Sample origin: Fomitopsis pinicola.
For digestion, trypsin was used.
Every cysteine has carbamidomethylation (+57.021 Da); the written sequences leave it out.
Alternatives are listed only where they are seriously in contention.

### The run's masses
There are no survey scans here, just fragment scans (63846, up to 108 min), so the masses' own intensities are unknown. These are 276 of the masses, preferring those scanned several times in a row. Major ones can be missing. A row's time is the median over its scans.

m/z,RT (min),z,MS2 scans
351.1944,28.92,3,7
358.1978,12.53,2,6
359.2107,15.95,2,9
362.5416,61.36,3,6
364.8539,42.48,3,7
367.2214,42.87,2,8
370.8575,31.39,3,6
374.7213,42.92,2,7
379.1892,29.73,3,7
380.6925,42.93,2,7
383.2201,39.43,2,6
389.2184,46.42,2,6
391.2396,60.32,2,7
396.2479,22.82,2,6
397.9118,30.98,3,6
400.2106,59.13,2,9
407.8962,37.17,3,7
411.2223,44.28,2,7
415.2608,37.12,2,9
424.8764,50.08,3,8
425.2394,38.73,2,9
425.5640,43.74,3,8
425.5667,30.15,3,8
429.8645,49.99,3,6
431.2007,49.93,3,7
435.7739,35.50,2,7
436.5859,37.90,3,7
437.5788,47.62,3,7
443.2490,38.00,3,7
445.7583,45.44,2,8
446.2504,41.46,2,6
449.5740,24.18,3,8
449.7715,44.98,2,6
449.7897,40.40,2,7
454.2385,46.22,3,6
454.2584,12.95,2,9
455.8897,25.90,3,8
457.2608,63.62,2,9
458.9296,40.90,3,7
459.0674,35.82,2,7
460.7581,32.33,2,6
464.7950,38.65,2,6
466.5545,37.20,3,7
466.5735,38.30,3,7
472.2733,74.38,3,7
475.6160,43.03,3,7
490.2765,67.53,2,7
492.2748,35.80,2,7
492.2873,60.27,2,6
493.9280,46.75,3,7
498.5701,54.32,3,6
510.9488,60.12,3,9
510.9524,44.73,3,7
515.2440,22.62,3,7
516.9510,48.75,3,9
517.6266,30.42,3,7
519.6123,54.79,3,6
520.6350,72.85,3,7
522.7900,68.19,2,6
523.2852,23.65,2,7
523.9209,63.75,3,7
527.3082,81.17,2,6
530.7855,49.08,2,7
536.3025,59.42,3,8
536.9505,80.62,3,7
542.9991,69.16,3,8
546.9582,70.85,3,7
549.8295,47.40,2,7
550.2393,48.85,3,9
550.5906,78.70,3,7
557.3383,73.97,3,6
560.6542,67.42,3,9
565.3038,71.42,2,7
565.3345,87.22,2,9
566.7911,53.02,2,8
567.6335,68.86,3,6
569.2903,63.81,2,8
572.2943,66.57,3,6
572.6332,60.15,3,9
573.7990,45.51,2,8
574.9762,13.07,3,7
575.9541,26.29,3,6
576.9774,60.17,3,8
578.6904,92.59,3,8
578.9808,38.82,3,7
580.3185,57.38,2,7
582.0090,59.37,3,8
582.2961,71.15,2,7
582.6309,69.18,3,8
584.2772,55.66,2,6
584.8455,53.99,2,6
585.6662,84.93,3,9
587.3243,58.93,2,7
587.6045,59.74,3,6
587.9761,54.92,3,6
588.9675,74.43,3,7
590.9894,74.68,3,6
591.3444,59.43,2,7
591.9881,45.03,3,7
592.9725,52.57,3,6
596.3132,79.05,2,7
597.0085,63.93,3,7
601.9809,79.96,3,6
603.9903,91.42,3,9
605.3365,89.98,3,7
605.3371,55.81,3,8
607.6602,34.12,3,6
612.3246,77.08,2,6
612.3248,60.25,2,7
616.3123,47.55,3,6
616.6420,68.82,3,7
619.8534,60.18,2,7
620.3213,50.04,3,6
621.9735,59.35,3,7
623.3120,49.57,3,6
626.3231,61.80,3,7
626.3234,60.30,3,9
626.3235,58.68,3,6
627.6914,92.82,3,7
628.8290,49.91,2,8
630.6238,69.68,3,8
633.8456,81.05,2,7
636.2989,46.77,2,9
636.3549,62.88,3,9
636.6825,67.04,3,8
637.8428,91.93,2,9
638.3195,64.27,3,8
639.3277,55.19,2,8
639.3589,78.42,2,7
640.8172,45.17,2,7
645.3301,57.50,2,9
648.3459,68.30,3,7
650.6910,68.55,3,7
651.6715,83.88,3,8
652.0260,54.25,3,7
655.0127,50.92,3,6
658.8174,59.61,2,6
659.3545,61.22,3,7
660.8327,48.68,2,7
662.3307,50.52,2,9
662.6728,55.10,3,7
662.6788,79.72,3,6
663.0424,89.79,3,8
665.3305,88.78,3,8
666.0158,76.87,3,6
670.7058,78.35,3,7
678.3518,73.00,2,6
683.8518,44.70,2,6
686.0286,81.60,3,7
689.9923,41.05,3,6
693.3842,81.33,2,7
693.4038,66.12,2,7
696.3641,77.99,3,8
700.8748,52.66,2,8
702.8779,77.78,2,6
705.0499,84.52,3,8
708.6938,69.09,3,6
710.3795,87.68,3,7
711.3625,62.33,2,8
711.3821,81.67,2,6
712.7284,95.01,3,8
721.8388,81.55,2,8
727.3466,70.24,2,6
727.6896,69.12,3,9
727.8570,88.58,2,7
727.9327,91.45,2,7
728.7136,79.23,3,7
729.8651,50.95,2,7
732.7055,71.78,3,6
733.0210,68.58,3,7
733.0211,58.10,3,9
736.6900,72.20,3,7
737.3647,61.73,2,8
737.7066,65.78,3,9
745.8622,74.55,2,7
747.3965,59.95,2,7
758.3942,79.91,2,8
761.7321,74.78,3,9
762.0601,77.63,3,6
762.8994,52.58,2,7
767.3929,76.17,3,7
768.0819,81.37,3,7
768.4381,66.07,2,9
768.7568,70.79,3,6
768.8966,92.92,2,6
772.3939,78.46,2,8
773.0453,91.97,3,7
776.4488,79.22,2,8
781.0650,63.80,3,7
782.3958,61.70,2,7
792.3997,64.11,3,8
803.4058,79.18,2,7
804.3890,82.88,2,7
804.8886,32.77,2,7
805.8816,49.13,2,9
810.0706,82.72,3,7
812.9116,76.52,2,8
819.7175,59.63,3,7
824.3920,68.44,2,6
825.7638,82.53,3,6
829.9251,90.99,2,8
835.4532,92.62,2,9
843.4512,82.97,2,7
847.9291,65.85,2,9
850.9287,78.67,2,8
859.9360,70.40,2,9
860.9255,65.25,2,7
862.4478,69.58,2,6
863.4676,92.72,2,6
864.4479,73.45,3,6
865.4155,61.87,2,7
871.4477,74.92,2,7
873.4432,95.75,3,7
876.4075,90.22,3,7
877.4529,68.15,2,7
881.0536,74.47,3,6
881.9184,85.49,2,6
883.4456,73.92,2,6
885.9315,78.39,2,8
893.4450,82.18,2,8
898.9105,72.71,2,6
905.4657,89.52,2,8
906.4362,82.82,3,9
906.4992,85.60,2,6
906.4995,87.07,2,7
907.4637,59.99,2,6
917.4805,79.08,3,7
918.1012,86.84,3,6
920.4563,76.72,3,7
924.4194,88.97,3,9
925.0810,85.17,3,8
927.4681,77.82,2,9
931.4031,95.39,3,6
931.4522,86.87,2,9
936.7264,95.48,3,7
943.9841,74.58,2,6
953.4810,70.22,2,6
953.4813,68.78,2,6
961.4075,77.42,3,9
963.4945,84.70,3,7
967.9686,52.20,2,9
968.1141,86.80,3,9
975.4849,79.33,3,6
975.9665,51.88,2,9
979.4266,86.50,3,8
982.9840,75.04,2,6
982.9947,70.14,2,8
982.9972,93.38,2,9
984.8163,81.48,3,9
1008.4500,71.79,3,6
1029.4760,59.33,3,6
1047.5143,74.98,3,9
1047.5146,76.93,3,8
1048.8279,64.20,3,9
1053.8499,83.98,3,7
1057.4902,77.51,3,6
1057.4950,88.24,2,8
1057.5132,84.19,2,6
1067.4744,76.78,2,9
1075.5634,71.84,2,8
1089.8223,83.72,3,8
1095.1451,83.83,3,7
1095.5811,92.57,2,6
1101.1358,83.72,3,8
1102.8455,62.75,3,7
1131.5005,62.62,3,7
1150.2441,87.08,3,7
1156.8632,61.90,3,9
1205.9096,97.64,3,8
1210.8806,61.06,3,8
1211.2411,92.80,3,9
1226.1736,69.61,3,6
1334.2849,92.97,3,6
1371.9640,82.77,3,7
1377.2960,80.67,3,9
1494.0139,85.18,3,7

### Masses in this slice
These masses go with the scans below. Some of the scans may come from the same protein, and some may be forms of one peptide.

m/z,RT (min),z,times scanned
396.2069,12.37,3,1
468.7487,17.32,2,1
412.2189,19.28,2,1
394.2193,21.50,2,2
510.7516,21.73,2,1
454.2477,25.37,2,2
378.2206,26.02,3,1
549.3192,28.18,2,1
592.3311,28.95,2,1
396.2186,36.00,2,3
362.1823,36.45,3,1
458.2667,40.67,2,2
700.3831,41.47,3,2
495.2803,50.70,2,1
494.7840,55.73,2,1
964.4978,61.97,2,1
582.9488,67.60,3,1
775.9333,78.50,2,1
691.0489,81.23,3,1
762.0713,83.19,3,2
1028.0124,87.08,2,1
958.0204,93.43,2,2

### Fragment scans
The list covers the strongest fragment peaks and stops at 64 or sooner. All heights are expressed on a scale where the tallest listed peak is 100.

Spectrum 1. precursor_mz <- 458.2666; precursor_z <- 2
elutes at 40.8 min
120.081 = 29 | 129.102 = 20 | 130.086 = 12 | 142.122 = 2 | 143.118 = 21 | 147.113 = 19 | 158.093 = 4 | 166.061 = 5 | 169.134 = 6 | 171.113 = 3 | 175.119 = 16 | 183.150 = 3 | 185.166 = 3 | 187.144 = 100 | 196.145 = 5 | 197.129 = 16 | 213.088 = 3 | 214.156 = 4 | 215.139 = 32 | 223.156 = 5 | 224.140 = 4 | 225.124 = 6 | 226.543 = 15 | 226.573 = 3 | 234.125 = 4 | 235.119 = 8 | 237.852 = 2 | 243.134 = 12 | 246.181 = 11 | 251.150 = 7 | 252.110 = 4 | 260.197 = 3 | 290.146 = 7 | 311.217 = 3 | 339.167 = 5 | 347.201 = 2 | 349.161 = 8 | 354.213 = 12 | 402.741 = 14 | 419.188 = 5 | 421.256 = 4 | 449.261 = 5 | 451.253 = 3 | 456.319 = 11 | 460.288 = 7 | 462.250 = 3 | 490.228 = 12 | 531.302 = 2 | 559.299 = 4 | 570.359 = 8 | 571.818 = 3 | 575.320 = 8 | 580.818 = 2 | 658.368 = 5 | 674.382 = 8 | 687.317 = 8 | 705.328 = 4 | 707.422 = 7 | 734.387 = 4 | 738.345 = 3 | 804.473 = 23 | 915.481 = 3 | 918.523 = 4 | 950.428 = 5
Interpretation: QLVDLTAR
Conf.: very likely, 90%
Annotated peaks: y1 175.119; y6 674.382; y5 575.320; y4 460.288; b2-17 225.124; parent-18^2+ 449.261; a2 214.156; b2-18 224.140; y1-17 158.093; y3 347.201
Probably mixed in: GLLHPDTFAEDR/3 at m/z 457.56, with b2 171.113; y2 290.146; y3 419.188; b4 421.256; y4 490.228; b7 734.387; y6 738.345; y8 950.428

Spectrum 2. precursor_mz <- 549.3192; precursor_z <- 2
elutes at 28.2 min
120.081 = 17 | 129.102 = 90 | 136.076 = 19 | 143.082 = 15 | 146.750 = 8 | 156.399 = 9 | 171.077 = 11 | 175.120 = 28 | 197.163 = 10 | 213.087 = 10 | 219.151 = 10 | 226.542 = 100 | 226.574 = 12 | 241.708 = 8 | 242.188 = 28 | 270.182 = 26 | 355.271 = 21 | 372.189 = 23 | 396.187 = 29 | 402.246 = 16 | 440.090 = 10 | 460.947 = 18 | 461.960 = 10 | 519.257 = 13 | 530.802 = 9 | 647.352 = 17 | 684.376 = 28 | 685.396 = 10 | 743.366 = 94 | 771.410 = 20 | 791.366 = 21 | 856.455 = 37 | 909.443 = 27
Interpretation: LKLPEDVQR
Conf.: very likely, 95%
Annotated peaks: y6 743.366; y7 856.455; b2 242.188; y1 175.120; y6^2+ 372.189; b3 355.271; y3 402.246

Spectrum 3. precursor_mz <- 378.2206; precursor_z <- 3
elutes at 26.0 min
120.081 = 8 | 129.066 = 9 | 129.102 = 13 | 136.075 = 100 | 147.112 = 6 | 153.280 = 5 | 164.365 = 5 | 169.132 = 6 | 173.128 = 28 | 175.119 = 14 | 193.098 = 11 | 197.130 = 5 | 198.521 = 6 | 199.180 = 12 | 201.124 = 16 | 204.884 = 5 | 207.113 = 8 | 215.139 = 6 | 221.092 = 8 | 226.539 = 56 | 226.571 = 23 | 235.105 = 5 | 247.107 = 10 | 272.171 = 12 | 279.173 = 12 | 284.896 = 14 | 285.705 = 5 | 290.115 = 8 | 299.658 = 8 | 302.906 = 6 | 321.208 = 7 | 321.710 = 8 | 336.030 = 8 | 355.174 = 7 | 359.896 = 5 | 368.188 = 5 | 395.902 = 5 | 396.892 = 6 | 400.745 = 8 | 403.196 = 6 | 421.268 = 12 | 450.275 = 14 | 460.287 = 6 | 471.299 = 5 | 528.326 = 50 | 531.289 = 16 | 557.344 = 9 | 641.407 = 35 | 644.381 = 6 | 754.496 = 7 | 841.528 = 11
Interpretation: AGYSLIGAKPR
Conf.: near certain, 99%
Annotated peaks: imm(Y) 136.075; y5 528.326; y6 641.407; y1 175.119; y2 272.171; y8^2+ 421.268; y8 841.528; b2 129.066; y6^2+ 321.208; y7 754.496; y4 471.299

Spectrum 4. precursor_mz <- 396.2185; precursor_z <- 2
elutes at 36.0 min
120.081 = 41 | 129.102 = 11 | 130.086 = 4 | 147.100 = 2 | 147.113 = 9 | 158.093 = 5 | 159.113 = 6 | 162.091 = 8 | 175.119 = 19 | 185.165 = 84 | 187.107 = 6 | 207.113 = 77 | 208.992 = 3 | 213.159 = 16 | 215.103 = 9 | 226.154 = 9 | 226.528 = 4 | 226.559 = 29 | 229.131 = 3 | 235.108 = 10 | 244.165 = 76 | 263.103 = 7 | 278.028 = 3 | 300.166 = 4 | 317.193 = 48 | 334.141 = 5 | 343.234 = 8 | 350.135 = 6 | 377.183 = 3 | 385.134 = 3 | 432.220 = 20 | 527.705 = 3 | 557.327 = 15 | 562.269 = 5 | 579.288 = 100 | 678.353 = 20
Interpretation: SFDVVPK
Conf.: very likely, 95%
Annotated peaks: a2 207.113; y2 244.165; imm(F) 120.081; y5 557.327; y1-18 129.102; b2 235.108; y2-18 226.154; y1 147.113; y3 343.234; b3 350.135; y1-17 130.086

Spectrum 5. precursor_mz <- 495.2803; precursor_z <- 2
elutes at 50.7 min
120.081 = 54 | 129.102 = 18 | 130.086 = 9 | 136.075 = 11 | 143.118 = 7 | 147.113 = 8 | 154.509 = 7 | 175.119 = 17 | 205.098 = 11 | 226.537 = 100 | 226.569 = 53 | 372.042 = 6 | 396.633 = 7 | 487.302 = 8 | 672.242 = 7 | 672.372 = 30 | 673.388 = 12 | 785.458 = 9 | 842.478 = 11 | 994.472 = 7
Interpretation: FGLGQLAQR
Conf.: near certain, 99%
Annotated peaks: imm(F) 120.081; y6 672.372; y1 175.119; y8 842.478; b2 205.098; y7 785.458; y4 487.302

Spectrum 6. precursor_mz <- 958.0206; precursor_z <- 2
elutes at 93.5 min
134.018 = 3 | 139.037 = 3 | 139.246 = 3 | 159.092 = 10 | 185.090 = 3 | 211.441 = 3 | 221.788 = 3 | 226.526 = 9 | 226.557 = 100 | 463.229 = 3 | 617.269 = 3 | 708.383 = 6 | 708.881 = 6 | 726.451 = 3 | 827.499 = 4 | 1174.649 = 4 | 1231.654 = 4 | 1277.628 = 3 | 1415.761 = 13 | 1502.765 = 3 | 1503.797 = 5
Interpretation: LIWSPSGPSYTPLEVLR
Conf.: very likely, 90%
Annotated peaks: y13 1415.761; imm(W) 159.092; y13^2+ isotope 708.881; y13^2+ 708.383; y7 827.499; y10 1174.649; y11 1231.654; y6 726.451; y14 1502.765

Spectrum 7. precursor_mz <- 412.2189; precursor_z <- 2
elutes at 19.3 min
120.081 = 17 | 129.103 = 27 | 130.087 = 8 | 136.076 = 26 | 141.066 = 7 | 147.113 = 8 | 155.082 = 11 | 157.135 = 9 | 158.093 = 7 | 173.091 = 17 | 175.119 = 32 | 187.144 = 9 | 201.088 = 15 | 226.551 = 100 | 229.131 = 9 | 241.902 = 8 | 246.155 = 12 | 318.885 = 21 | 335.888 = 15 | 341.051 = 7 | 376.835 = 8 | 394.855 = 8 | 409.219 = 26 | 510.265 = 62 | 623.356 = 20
Interpretation: EAITYAR
Conf.: near certain, 99%
Annotated peaks: y4 510.265; y1 175.119; imm(Y) 136.076; y3 409.219; y5 623.356; a2 173.091; b2 201.088; y2 246.155; y2-17 229.131; y1-17 158.093

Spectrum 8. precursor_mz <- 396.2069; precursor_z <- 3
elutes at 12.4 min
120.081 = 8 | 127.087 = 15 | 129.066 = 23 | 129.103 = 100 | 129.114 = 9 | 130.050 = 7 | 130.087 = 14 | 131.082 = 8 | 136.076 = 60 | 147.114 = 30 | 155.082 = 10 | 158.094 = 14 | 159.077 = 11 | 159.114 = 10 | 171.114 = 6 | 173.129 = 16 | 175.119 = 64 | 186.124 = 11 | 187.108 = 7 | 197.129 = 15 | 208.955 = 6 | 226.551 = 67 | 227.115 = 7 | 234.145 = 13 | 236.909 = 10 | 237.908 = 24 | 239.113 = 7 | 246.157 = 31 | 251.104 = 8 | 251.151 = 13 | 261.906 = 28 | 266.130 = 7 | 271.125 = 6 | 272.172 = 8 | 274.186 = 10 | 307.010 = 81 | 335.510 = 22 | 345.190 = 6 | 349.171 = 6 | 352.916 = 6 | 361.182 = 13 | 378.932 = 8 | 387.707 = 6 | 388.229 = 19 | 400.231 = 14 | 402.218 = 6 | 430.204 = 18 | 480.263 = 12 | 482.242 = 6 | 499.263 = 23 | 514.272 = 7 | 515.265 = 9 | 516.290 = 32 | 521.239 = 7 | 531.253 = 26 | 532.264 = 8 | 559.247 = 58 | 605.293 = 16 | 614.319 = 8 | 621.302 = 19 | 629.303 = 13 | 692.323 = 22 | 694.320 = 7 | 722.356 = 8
Interpretation: unidentified

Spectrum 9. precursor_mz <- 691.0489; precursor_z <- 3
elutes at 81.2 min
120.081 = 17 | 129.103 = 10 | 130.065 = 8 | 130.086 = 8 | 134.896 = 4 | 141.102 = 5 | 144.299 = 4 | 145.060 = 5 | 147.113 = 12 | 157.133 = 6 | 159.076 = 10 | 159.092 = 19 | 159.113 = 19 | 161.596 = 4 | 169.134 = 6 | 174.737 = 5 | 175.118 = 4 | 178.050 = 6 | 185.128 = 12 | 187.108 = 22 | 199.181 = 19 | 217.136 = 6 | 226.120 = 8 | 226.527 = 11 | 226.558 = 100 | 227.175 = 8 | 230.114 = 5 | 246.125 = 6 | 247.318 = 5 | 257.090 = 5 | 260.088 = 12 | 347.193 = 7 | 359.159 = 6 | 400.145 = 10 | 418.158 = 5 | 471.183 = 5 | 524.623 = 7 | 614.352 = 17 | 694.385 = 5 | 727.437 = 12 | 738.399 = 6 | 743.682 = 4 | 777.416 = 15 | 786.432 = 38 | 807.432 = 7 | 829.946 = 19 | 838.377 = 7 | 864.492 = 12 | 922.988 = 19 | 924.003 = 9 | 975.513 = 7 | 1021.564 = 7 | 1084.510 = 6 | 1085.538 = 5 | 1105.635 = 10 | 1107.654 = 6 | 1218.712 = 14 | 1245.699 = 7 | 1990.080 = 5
Interpretation: LIWSPSGPSYTPLEVLRR
Conf.: very likely, 90%
Annotated peaks: y14^2+ 786.432; y15^2+ 829.946; a2 199.181; y16^2+ 922.988; imm(W) 159.092; y14-18^2+ 777.416; b2 227.175; y12^2+ 694.385; y1 175.118

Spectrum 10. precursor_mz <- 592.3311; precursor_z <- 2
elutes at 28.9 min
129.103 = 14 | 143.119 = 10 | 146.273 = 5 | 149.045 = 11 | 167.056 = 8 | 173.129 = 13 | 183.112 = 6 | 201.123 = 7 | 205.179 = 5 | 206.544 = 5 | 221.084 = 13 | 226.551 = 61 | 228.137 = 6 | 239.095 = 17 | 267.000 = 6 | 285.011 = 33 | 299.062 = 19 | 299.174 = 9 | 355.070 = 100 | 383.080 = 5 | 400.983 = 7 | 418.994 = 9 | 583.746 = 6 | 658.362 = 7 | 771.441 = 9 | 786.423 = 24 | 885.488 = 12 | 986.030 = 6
Interpretation: GLQVQIQNQR
Conf.: very likely, 90%
Annotated peaks: y6 786.423; y7 885.488; a2 143.119; b3 299.174; y5 658.362

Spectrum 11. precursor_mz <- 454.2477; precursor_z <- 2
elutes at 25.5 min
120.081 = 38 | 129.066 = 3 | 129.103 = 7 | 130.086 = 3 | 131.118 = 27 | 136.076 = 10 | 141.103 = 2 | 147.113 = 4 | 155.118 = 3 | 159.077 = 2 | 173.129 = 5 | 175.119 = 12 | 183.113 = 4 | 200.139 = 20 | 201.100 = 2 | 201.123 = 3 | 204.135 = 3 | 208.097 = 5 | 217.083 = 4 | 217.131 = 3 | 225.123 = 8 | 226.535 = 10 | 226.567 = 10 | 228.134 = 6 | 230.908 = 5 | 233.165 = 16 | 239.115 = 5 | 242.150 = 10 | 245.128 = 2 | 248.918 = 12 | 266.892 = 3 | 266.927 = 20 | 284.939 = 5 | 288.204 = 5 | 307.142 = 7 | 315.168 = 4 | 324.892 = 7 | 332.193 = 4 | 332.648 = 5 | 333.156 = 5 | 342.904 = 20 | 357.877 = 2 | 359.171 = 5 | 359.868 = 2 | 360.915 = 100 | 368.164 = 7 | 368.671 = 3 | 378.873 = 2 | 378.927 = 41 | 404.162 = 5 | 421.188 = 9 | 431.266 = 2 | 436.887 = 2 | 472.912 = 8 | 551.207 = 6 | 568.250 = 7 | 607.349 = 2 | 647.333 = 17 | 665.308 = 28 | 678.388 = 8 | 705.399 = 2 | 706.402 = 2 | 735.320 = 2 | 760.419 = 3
Interpretation: FLSEVQGK
Conf.: near certain, 99%
Annotated peaks: imm(F) 120.081; y6 647.333; a2 233.165; y1-18 129.103; y1 147.113; y3-17 315.168; y3 332.193; y1-17 130.086; y7 760.419; y2 204.135; y4 431.266

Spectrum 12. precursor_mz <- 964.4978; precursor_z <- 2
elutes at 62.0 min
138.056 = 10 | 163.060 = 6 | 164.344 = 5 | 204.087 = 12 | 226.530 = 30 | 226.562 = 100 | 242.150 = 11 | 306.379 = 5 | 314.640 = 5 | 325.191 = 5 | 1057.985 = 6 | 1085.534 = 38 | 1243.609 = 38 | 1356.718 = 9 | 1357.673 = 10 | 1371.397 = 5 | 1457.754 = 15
Interpretation: LQTQTIGTPGNEWVVER
Conf.: very likely, 90%
Annotated peaks: y9 1085.534; y11 1243.609; y13 1457.754; b2 242.150; b3-18 325.191

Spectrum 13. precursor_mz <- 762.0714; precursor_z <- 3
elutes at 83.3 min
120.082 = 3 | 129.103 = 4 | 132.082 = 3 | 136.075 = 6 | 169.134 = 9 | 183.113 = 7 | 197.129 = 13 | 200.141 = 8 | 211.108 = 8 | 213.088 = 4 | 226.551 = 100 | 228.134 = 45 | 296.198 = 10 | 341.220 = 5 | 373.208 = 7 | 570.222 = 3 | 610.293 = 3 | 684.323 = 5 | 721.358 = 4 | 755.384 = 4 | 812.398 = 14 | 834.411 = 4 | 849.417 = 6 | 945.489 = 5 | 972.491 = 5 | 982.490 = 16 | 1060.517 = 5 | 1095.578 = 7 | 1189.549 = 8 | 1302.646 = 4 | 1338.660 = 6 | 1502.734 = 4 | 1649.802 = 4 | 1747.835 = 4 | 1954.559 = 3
Interpretation: LNIPVVFYDQIGIGASSHPEK
Conf.: very likely, 90%
Annotated peaks: b2 228.134; y10 982.490; y8 812.398; int. PV 197.129; int. PVV 296.198; int. PV-28 169.134; a2 200.141; b2-17 211.108; y3 373.208; y11 1095.578; y13 1338.660; imm(Y) 136.075; y18^2+ 972.491; y6 684.323; b3 341.220; y1-18 129.103; y16 1747.835; int. PVVFYD 721.358; imm(F) 120.082

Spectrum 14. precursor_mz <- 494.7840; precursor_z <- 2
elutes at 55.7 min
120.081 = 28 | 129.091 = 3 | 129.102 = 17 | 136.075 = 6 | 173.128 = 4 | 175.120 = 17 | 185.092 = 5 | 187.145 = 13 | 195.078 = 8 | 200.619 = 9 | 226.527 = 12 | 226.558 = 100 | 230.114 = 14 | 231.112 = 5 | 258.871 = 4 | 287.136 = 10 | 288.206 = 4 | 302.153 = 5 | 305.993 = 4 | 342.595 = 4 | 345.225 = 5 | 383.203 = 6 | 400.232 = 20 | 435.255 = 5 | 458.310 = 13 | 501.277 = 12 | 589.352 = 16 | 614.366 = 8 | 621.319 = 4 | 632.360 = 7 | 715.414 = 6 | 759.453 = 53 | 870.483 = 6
Interpretation: TQGLMILGR
Conf.: near certain, 99%
Annotated peaks: y7 759.453; y1 175.120; y5 589.352; b2 230.114; y4 458.310; b3 287.136; y8-17 870.483; int. GLM 302.153; y3 345.225
Probably mixed in: KYESLFTLTPQR/3 at m/z 494.94, with y3 400.232; y4 501.277; y5 614.366; y6 715.414

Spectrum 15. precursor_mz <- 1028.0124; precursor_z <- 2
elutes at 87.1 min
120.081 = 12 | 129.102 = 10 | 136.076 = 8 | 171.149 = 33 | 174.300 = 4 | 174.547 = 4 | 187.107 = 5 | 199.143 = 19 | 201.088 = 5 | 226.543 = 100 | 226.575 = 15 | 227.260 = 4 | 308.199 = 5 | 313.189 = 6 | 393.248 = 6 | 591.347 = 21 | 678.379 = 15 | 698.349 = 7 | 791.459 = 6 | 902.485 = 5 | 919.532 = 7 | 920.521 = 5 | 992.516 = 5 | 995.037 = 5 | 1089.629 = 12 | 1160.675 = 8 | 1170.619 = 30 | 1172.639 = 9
Interpretation: DFSASSGGKERGIDGMLVTK
Conf.: toss-up, 60%
Annotated peaks: y5 591.347; y10 1089.629; imm(F) 120.081; y1-18 129.102

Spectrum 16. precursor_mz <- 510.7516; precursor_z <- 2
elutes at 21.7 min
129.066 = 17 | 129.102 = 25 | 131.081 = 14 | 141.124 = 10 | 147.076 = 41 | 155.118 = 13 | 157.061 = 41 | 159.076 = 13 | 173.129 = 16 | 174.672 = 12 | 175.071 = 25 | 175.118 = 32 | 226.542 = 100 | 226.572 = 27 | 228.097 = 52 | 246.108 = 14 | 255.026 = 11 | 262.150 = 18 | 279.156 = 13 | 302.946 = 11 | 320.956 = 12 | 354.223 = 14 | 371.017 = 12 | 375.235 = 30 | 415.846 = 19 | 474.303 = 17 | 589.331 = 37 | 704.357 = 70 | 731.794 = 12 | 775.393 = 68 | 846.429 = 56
Interpretation: SSAADDVISR
Conf.: near certain, 99%
Annotated peaks: y6 704.357; y7 775.393; y8 846.429; b3-18 228.097; b2-18 157.061; a2 147.076; y5 589.331; y1 175.118; y3 375.235; b2 175.071; y2 262.150; y4 474.303; int. SA-28 131.081; b3 246.108; int. SA 159.076

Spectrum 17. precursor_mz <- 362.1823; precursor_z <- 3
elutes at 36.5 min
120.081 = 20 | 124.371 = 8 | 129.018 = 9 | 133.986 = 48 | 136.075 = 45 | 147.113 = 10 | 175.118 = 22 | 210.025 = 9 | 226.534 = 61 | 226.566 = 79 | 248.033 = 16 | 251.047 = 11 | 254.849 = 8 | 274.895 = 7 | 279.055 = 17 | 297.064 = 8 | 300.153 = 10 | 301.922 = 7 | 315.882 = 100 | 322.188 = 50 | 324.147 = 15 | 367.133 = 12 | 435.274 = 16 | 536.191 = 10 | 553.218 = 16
Interpretation: WHNDPLFR
Conf.: near certain, 99%
Annotated peaks: y2 322.188; y1 175.118; imm(F) 120.081; y3 435.274; b4 553.218; b2 324.147; b4-17 536.191

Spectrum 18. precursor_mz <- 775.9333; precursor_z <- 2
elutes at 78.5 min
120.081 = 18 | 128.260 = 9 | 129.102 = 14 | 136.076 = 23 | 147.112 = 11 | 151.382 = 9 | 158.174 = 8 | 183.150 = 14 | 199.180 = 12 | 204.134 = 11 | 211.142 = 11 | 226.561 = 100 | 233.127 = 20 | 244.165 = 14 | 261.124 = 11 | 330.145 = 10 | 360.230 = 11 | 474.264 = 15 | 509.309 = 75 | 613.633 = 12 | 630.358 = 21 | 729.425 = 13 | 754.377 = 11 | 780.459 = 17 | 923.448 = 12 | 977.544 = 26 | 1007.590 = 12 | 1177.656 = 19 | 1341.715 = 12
Interpretation: LPYSITFVGVNGVGK
Conf.: near certain, 99%
Annotated peaks: y10 977.544; imm(Y) 136.076; y7 630.358; y12 1177.656; imm(F) 120.081; y5 474.264; a2 183.150; y1-18 129.102; y8 729.425; y2 204.134; y4 360.230; y1 147.112; b2 211.142

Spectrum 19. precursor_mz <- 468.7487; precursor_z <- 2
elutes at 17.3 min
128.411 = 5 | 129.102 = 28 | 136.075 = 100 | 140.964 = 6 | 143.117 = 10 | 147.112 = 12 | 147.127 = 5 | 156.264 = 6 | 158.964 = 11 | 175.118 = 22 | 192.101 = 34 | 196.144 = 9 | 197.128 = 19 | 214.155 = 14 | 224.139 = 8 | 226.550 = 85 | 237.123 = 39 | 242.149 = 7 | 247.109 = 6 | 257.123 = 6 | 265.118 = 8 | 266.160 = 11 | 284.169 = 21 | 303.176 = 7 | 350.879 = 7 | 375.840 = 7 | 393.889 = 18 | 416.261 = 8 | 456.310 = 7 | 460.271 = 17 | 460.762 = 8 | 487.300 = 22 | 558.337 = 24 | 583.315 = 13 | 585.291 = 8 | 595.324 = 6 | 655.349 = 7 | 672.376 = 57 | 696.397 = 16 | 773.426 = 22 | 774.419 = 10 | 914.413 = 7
Interpretation: YTNAALQR
Conf.: near certain, 99%
Annotated peaks: imm(Y) 136.075; y6 672.376; a2 237.123; y5 558.337; y1 175.118; y7 773.426; y4 487.300; int. LQ-28 214.155; b2 265.118; y3 416.261; int. LQ 242.149; y2 303.176; y6-17 655.349; int. NAA 257.123; b2-18 247.109

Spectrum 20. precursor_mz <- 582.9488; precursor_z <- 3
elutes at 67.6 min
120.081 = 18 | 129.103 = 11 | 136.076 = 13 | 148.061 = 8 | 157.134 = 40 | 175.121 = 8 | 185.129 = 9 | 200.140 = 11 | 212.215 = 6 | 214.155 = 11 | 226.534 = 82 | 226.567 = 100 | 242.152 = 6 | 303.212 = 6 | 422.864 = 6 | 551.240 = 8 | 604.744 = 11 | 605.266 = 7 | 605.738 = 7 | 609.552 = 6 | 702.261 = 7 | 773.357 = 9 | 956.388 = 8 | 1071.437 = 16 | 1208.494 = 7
Interpretation: ALQILHDEFEMNMR
Conf.: very likely, 90%
Annotated peaks: a2 157.134; imm(F) 120.081; y8 1071.437; y9^2+ 604.744; b2 185.129; y12-17^2+ 773.357; y7 956.388; y4 551.240; y1 175.121; y9 1208.494

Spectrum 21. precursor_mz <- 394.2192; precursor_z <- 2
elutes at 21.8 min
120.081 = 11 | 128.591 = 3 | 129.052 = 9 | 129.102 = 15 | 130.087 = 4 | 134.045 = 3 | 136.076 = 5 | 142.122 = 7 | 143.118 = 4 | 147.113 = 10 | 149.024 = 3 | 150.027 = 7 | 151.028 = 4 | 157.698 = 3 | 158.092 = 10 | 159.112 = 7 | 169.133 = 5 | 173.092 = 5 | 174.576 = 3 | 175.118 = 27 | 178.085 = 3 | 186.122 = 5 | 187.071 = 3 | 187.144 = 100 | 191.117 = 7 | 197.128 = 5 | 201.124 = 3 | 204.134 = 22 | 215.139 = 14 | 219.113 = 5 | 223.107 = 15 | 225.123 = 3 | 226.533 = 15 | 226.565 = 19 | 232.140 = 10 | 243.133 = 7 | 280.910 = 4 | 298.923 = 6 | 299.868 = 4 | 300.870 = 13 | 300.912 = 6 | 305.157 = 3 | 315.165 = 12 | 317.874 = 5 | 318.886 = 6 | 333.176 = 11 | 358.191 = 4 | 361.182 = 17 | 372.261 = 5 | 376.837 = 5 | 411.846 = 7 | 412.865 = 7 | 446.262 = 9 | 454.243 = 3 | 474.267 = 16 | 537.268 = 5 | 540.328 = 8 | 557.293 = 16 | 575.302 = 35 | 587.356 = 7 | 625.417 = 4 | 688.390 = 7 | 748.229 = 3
Interpretation: EALIEGR
Conf.: likely, 80%
Annotated peaks: y1 175.118; y3 361.182; y4 474.267; y2 232.140; y1-17 158.092; y5 587.356; a2 173.092

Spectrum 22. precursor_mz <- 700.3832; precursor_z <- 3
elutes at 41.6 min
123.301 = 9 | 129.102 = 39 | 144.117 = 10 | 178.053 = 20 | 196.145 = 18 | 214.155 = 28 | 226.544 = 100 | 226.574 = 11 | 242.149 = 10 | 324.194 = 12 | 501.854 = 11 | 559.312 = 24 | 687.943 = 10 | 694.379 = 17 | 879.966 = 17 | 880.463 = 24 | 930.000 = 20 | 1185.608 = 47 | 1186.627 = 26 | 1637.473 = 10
Interpretation: QIVSGSTLKPSGTVANPDSLK
Conf.: toss-up, 60%
Annotated peaks: y12 1185.608; y1-18 129.102; a2 214.155; y5 559.312; y18^2+ isotope 880.463; parent-18^3+ 694.379; y18^2+ 879.966; b3-17 324.194; b2 242.149

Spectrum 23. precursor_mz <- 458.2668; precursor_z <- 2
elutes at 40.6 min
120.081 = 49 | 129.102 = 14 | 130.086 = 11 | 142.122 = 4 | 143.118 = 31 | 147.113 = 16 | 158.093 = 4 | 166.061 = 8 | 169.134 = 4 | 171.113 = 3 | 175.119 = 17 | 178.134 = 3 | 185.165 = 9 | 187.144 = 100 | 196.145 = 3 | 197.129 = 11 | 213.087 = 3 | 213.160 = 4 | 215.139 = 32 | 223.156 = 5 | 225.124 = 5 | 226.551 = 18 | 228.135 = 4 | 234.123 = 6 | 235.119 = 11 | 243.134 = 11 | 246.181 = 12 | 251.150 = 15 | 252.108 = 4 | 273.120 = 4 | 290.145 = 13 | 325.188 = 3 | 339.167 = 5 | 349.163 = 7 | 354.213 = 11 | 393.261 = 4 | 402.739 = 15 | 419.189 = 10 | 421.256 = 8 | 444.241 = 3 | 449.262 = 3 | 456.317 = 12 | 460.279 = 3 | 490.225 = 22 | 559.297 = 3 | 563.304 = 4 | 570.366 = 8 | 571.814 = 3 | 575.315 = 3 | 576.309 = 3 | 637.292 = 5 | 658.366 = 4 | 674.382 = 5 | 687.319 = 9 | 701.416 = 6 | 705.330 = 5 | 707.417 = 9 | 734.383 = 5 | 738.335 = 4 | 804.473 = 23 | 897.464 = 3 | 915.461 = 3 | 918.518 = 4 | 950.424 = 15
Same precursor as scan 1 and at about the same time. The peaks in common include scan 1's y1, y4, y5 and y6.
Interpretation: QLVDLTAR
Conf.: very likely, 90%
Annotated peaks: y1 175.119; b2-17 225.124; y6 674.382; y1-17 158.093; y5 575.315; y4 460.279; parent-18^2+ 449.262
Probably mixed in: GLLHPDTFAEDR/3 at m/z 457.56, with b2 171.113; y2 290.145; y3 419.189; b4 421.256; y4 490.225; y5 637.292; b7 734.383; y8 950.424

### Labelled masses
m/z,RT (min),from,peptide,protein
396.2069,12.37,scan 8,not assigned,-
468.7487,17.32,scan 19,YTNAALQR,COP9 signalosome complex subunit 3 (S8DL47)
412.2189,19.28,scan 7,EAITYAR,SRP54-type proteins GTP-binding domain-containing protein (S8ELF9)
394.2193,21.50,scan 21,EALIEGR (uncertain),"SRP54-type proteins GTP-binding domain-containing protein (S8ELF9), if the peptide is right"
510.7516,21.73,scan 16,SSAADDVISR,SRP54-type proteins GTP-binding domain-containing protein (S8ELF9)
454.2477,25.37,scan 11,FLSEVQGK,Uncharacterized protein (S8FTQ8)
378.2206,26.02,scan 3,AGYSLIGAKPR,Amine oxidase domain-containing protein (S8DS62)
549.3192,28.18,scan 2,LKLPEDVQR,AB hydrolase-1 domain-containing protein (S8E9N6)
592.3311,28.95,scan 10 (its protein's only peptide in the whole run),GLQVQIQNQR,Exocyst complex component Sec3 PIP2-binding N-terminal domain-containing protein (A0A165UKH8) (rests on one peptide)
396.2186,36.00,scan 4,SFDVVPK,Uncharacterized protein (S8FTQ8)
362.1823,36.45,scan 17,WHNDPLFR,Amine oxidase domain-containing protein (S8DS62)
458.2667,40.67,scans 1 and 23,QLVDLTAR,Amine oxidase domain-containing protein (S8DS62)
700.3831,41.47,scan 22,QIVSGSTLKPSGTVANPDSLK (uncertain),"Uncharacterized protein (S8FTQ8), if the peptide is right"
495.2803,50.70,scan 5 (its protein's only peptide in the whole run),FGLGQLAQR,GCF C-terminal domain-containing protein (S8EJR4) (rests on one peptide)
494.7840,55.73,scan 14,TQGLMILGR,Uncharacterized protein (S8FTQ8)
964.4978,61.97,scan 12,LQTQTIGTPGNEWVVER,Amine oxidase domain-containing protein (S8DS62)
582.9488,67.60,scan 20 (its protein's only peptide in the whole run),ALQILHDEFEMNMR,L-lactate dehydrogenase (cytochrome) (A0A165SN93) (rests on one peptide)
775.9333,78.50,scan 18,LPYSITFVGVNGVGK,SRP54-type proteins GTP-binding domain-containing protein (S8ELF9)
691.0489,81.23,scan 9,LIWSPSGPSYTPLEVLRR,Uncharacterized protein (S8FTQ8)
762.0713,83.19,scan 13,LNIPVVFYDQIGIGASSHPEK,AB hydrolase-1 domain-containing protein (S8E9N6)
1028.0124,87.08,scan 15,DFSASSGGKERGIDGMLVTK (uncertain),"SRP54-type proteins GTP-binding domain-containing protein (S8ELF9), if the peptide is right"
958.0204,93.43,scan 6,LIWSPSGPSYTPLEVLR,Uncharacterized protein (S8FTQ8)

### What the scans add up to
- Scans 1, 3, 12, 17 and 23: 4 peptides of Amine oxidase domain-containing protein (FOMPIDRAFT_1132378, S8DS62, Fomitopsis schrenkii). These scans cover residues 81-97, 171-189 and 423-430 of its 511 residues.
- Scans 2 and 13: 2 peptides of AB hydrolase-1 domain-containing protein (FOMPIDRAFT_1030660, S8E9N6, Fomitopsis schrenkii). These scans cover residues 62-82 and 162-170 of its 308 residues.
- Scans 4, 6, 9, 11 and 14: 5 peptides of Uncharacterized protein (FOMPIDRAFT_1156848, S8FTQ8, Fomitopsis schrenkii). These scans cover residues 11-28, 206-212, 376-383 and 525-533 of its 678 residues. Scan 22 may belong here too.
- Scans 7, 16 and 18: 3 peptides of SRP54-type proteins GTP-binding domain-containing protein (FOMPIDRAFT_1154568, S8ELF9, Fomitopsis schrenkii). These scans cover residues 309-318, 443-457 and 530-536 of its 666 residues. Scans 15 and 21 may belong here too.